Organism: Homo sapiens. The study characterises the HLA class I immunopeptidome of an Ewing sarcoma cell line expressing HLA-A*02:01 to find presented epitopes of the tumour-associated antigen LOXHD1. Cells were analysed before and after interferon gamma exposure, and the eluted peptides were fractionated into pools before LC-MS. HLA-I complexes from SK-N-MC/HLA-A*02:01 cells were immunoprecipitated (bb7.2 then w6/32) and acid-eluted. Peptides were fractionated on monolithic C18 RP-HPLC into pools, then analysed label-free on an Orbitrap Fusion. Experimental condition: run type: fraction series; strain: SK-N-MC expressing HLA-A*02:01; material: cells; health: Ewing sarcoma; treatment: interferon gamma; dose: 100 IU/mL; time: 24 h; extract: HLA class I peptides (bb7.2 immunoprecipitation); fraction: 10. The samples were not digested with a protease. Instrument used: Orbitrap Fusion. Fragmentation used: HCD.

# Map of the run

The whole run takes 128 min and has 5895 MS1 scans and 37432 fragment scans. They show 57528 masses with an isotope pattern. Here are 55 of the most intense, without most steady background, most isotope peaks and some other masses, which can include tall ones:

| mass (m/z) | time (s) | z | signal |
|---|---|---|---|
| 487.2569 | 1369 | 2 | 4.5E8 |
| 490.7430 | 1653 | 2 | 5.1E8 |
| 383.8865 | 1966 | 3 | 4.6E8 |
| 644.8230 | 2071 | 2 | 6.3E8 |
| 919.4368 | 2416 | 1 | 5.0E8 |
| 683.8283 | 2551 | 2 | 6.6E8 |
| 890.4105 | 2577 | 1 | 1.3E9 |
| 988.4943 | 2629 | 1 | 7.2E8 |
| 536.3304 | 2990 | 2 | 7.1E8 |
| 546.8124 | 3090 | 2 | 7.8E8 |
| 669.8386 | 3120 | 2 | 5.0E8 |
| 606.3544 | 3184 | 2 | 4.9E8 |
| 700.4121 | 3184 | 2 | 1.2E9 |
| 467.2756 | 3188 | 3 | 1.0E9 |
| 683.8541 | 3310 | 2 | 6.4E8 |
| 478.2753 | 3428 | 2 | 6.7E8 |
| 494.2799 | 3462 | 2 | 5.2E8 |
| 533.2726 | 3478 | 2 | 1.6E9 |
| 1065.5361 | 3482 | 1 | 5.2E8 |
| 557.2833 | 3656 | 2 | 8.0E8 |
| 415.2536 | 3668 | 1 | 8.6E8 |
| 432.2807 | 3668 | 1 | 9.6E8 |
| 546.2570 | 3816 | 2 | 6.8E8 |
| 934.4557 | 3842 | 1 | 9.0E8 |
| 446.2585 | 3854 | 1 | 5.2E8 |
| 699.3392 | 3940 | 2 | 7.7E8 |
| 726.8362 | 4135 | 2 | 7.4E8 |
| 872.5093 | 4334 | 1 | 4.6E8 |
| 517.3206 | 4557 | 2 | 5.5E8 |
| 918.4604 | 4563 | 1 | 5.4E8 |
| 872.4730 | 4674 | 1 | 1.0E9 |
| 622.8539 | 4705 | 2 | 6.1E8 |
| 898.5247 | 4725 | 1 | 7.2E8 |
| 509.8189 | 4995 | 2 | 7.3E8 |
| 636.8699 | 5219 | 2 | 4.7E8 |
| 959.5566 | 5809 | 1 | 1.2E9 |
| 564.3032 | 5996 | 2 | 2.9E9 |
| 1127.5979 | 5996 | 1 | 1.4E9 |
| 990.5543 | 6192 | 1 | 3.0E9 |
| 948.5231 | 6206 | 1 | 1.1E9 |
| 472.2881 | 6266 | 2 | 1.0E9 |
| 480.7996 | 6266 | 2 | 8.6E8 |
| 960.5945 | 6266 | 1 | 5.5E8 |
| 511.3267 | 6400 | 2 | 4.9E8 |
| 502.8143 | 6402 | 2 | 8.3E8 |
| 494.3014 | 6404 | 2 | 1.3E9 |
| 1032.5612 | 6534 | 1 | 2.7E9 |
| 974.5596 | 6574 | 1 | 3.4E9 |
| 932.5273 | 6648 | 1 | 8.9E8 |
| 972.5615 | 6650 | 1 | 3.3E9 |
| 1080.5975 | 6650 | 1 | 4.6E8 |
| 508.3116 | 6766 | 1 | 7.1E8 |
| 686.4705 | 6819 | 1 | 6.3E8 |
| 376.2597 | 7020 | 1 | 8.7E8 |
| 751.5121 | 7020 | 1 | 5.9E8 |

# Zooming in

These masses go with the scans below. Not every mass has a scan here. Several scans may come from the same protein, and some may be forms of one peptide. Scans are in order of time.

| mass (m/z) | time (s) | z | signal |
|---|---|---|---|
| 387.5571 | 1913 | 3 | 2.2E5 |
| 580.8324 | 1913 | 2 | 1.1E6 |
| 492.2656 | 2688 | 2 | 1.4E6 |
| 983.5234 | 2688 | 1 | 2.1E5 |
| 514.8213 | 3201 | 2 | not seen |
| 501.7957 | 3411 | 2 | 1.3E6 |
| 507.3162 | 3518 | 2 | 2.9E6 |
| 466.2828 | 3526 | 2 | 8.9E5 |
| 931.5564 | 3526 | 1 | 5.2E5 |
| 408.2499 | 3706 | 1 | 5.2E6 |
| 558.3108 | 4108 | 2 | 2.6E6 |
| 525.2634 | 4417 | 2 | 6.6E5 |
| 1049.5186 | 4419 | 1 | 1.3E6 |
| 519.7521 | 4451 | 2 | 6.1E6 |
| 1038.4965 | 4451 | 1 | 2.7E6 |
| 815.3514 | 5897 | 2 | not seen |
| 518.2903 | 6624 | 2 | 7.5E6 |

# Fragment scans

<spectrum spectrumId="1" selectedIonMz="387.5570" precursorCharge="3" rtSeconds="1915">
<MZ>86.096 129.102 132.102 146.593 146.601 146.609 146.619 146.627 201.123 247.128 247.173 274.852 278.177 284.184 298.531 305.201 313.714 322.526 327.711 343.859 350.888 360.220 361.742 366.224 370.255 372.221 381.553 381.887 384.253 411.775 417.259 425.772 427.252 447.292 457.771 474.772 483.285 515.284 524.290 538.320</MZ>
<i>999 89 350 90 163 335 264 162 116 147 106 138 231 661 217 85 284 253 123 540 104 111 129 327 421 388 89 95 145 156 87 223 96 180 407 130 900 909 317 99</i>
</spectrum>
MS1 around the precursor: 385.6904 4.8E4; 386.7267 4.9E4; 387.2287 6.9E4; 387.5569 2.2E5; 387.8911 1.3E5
Plausible peptides:
1) RNRKVIM[Oxidation]DL, 0.99
Peak identities: 86.096 imm(L/I); 515.284 b8²⁺; 457.771 b7²⁺; 132.102 y1; 366.224 prec-CH4SO³⁺; 278.177 b4²⁺; 247.128 y2; 384.253 b6²⁺; 327.711 b5²⁺; 538.320 b4-NH3; 427.252 b3; 381.887 prec-H2O³⁺ 13C; 381.553 prec-H2O³⁺

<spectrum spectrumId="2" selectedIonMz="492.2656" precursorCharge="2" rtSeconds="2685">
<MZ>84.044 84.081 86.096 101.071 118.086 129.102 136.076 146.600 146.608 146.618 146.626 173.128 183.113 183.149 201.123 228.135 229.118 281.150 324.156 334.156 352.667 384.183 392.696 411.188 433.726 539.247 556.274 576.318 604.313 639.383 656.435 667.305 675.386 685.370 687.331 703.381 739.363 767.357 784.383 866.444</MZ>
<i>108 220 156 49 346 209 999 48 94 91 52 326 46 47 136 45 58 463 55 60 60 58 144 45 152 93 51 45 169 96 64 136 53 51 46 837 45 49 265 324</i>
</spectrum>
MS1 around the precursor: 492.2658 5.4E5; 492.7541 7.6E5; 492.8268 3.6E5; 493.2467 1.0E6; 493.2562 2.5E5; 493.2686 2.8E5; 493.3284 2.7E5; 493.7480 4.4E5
Plausible peptides:
1) KAM[Oxidation]GSIVYV, 0.90
Peak identities: 136.076 imm(Y); 703.381 b7; 281.150 y2; 118.086 y1; 173.128 internal-SI-CO; 866.444 b8; 84.081 imm(K-NH3); 604.313 b6; 86.096 imm(L/I); 433.726 b8²⁺; 201.123 internal-SI; 639.383 b7-CH4SO; 675.386 a7; 685.370 b7-H2O; 183.113 b2-NH3; 576.318 a6

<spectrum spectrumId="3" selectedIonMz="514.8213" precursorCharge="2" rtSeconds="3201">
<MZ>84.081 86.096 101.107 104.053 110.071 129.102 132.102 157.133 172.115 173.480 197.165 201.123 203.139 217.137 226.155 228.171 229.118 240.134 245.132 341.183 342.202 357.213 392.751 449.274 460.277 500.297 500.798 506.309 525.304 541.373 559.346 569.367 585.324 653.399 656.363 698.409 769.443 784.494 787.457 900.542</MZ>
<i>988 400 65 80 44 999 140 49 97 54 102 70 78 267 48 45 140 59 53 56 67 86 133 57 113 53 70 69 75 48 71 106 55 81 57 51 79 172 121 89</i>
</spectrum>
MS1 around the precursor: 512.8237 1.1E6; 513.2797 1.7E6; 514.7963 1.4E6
Plausible peptides:
1) KLDLVKEAI, 0.99
Peak identities: 84.081 imm(K-NH3); 86.096 imm(L/I); 132.102 y1; 787.457 y7; 460.277 y4; 569.367 b5; 900.542 y8; 357.213 b3; 769.443 y7-H2O; 203.139 y2; 559.346 y5; 506.309 prec-NH3²⁺; 342.202 internal-LDL; 101.107 a1; 449.274 b8²⁺; 541.373 a5

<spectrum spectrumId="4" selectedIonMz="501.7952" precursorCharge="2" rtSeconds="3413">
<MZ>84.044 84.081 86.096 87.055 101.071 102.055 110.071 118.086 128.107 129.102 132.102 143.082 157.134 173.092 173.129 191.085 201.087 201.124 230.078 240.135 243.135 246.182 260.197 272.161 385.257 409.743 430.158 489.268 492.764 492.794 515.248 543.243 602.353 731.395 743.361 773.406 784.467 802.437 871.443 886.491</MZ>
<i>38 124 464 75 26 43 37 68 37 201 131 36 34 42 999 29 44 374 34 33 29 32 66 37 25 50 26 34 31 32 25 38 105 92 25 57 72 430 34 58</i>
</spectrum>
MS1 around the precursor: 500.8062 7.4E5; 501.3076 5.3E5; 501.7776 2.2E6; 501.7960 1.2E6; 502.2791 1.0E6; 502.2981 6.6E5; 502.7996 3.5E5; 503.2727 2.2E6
Plausible peptides:
1) SLSIINEKV, 0.65
2) anything else, 0.35
Peak identities: 173.129 a2; 86.096 imm(L/I); 201.124 b2; 84.081 imm(K-NH3); 602.353 y5; 87.055 imm(N); 118.086 y1; 102.055 imm(E); 84.044 imm(E-H2O); 489.268 y4; 246.182 y2; 492.794 prec-H2O²⁺
Likely also present: SLAEDNLKL (2+, m/z 501.78): 132.102 y1; 260.197 y2; 272.161 b3; 731.395 y6; 743.361 b7; 802.437 y7

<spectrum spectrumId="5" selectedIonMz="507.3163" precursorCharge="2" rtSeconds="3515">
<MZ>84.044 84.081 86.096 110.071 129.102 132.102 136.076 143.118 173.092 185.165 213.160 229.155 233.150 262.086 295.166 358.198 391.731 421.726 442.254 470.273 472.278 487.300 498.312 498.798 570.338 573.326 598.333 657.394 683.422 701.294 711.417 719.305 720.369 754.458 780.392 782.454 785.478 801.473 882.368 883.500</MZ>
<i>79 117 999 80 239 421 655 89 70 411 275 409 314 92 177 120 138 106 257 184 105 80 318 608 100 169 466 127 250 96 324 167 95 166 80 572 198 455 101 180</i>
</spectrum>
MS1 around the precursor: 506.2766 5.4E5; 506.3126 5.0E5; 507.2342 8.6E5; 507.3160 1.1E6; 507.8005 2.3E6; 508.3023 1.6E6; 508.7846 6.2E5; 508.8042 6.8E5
Plausible peptides:
1) VLTEKITPL, 0.50
2) anything else, 0.50
Peak identities: 86.096 imm(L/I); 498.798 prec-NH3²⁺; 801.473 y7; 132.102 y1; 185.165 a2; 229.155 y2; 498.312 prec-H2O²⁺; 213.160 b2; 785.478 b7; 84.081 imm(K-NH3); 472.278 internal-LTEK; 84.044 imm(E-H2O)

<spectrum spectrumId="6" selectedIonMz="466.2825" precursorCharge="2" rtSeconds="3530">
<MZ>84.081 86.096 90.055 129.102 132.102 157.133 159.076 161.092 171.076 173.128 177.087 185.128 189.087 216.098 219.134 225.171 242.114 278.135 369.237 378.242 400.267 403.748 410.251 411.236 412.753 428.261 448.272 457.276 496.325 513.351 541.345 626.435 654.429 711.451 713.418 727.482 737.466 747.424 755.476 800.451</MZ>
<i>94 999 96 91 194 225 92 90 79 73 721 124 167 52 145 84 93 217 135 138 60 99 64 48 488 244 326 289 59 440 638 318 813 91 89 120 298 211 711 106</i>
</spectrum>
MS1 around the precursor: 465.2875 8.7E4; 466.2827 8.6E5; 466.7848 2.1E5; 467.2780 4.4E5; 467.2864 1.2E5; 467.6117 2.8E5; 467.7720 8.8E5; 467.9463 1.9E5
Plausible peptides:
1) RLASILTSA, 0.99
Peak identities: 86.096 imm(L/I); 654.429 b6; 177.087 y2; 755.476 b7; 541.345 b5; 412.753 b8-H2O²⁺; 513.351 a5; 626.435 a6; 737.466 b7-H2O; 457.276 prec-H2O²⁺; 428.261 b4; 157.133 internal-LA-CO; 278.135 y3; 189.087 internal-TS; 378.242 b7²⁺; 369.237 b7-H2O²⁺; 185.128 internal-LA; 727.482 a7; 90.055 y1; 159.076 y2-H2O; 161.092 internal-TS-CO; 171.076 internal-TS-H2O; 410.251 b4-H2O; 400.267 a4; 411.236 b4-NH3

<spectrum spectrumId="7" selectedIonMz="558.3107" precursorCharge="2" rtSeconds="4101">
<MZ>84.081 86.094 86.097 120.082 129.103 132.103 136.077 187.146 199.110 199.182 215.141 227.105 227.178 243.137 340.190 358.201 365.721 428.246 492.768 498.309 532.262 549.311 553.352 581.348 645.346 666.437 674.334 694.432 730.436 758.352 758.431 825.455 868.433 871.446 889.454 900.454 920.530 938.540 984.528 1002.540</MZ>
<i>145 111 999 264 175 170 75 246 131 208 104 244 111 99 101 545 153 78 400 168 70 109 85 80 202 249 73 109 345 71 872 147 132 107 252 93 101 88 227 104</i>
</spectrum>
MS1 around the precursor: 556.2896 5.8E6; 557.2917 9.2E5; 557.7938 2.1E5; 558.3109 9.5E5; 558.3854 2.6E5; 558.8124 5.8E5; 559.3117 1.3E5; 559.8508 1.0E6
Plausible peptides:
1) ILDRM[Oxidation]LPEL, 0.99
Peak identities: 86.097 imm(L/I); 758.431 b6; 358.201 y3; 492.768 b8²⁺; 730.436 a6; 889.454 y7; 227.105 internal-PE; 984.528 b8; 199.182 a2; 645.346 b5; 132.103 y1; 498.309 b4; 825.455 y7-CH4SO; 199.110 internal-PE-CO; 227.178 b2; 694.432 b6-CH4SO; 549.311 prec-H2O²⁺; 871.446 y7-H2O; 1002.540 y8; 920.530 b8-CH4SO; 340.190 y3-H2O; 243.137 y2-H2O; 938.540 y8-CH4SO; 581.348 b5-CH4SO; 428.246 b7²⁺; 532.262 internal-LDRM[Oxidation]

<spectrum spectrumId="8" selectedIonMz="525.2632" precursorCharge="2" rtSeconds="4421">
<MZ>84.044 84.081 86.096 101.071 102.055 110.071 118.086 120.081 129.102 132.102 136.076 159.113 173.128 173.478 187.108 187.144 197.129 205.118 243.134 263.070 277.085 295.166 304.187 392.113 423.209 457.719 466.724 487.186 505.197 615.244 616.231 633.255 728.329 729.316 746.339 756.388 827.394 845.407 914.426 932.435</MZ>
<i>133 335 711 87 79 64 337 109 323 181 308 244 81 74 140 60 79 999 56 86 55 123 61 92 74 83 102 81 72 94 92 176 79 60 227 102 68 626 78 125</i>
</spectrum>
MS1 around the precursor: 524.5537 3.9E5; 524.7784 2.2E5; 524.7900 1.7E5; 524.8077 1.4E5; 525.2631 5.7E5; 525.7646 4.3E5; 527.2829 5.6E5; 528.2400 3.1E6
Plausible peptides:
1) QLDM[Oxidation]ELVSV, 0.99
Peak identities: 205.118 y2; 86.096 imm(L/I); 845.407 b7; 118.086 y1; 746.339 b6; 633.255 b5; 187.108 y2-H2O; 84.044 imm(E-H2O); 932.435 b8; 615.244 b5-H2O; 616.231 b5-NH3; 392.113 internal-DM[Oxidation]E; 101.071 a1; 263.070 internal-DM[Oxidation]; 487.186 b4-NH3; 102.055 imm(E); 728.329 b6-H2O; 914.426 b8-H2O; 505.197 internal-LDM[Oxidation]E; 827.394 b7-H2O; 304.187 y3; 729.316 b6-NH3; 243.134 internal-EL; 277.085 internal-M[Oxidation]E

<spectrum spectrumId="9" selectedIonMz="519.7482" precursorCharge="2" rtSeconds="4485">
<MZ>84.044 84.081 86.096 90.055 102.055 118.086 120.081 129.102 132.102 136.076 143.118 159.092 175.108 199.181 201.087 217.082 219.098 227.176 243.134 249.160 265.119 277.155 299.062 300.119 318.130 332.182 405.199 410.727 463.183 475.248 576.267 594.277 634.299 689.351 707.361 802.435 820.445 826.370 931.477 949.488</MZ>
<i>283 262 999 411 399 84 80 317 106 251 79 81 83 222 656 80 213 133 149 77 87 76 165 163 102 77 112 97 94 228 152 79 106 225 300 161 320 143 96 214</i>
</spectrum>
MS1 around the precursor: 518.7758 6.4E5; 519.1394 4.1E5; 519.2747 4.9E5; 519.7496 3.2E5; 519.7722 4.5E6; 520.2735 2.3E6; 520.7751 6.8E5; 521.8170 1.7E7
Plausible peptides:
1) GQWYVETGV, 0.90
Peak identities: 102.055 imm(E); 84.044 imm(E-H2O); 136.076 imm(Y); 405.199 y4; 634.299 b5; 118.086 y1; 175.108 y2; 159.092 imm(W)
Likely also present: LLSETYLEA (2+, m/z 519.77): 90.055 y1; 219.098 y2; 227.176 b2; 332.182 y3; 707.361 b6; 820.445 b7; 949.488 b8

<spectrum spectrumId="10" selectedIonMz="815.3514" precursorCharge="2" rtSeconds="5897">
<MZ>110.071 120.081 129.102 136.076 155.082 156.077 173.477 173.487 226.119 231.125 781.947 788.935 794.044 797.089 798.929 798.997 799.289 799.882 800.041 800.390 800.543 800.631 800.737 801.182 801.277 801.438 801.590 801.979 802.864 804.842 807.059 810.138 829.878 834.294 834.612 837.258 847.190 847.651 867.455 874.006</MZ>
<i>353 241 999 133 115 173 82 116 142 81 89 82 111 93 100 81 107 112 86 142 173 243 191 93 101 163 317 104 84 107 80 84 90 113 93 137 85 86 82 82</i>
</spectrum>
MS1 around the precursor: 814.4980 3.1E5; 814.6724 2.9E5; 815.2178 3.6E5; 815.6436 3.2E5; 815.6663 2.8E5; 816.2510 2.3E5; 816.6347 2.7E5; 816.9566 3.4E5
Plausible peptides: none found

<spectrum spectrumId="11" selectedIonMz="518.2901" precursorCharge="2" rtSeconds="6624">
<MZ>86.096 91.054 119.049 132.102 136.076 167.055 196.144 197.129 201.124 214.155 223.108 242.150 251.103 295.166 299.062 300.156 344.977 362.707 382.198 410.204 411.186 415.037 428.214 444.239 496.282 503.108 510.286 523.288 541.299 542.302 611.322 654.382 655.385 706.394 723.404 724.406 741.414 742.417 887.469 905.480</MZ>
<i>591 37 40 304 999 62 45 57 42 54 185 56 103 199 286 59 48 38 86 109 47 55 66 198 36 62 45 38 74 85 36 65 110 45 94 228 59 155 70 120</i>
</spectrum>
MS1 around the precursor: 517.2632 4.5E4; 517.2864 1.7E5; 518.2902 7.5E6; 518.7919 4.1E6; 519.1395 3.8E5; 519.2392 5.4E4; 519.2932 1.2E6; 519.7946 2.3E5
Plausible peptides:
1) IAENILSYL, 0.70
2) QLADIISYL, 0.20
Peak identities (first sequence): 136.076 imm(Y); 86.096 imm(L/I); 132.102 y1; 295.166 y2; 223.108 internal-SY-CO; 410.204 b4-H2O; 251.103 internal-SY; 723.404 b7-H2O; 382.198 y3; 541.299 b5; 428.214 b4; 654.382 b6; 741.414 b7; 411.186 b4-NH3; 201.124 internal-LS; 523.288 b5-H2O

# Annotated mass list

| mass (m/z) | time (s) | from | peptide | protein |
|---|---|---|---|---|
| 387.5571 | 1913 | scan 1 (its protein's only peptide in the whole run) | RNRKVIM[Oxidation]DL | IFI44 (rests on one peptide) |
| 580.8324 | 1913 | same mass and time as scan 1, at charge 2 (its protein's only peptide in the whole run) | RNRKVIM[Oxidation]DL | IFI44 (rests on one peptide) |
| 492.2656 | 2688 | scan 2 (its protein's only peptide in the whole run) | KAM[Oxidation]GSIVYV | AHCYL2 (rests on one peptide) |
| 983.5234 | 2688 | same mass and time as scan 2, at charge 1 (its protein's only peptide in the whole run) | KAM[Oxidation]GSIVYV | AHCYL2 (rests on one peptide) |
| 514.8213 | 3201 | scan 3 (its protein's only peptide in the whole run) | KLDLVKEAI | CDC23 (rests on one peptide) |
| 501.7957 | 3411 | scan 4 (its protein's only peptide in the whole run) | SLSIINEKV (uncertain) | PPP1R21, if the peptide is right (rests on one peptide) |
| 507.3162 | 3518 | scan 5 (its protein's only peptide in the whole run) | VLTEKITPL (uncertain) | PSMB7, if the peptide is right (rests on one peptide) |
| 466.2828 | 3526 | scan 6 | RLASILTSA | COASY |
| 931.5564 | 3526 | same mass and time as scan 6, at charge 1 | RLASILTSA | COASY |
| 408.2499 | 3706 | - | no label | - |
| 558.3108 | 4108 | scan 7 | ILDRM[Oxidation]LPEL | HELLS |
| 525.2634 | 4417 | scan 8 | QLDM[Oxidation]ELVSV | RCOR1 |
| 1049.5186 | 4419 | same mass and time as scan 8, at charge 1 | QLDM[Oxidation]ELVSV | RCOR1 |
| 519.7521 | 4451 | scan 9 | GQWYVETGV | ZBTB37 |
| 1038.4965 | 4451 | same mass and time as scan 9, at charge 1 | GQWYVETGV | ZBTB37 |
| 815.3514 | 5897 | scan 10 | no label | - |
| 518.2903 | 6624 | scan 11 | IAENILSYL (uncertain) | - |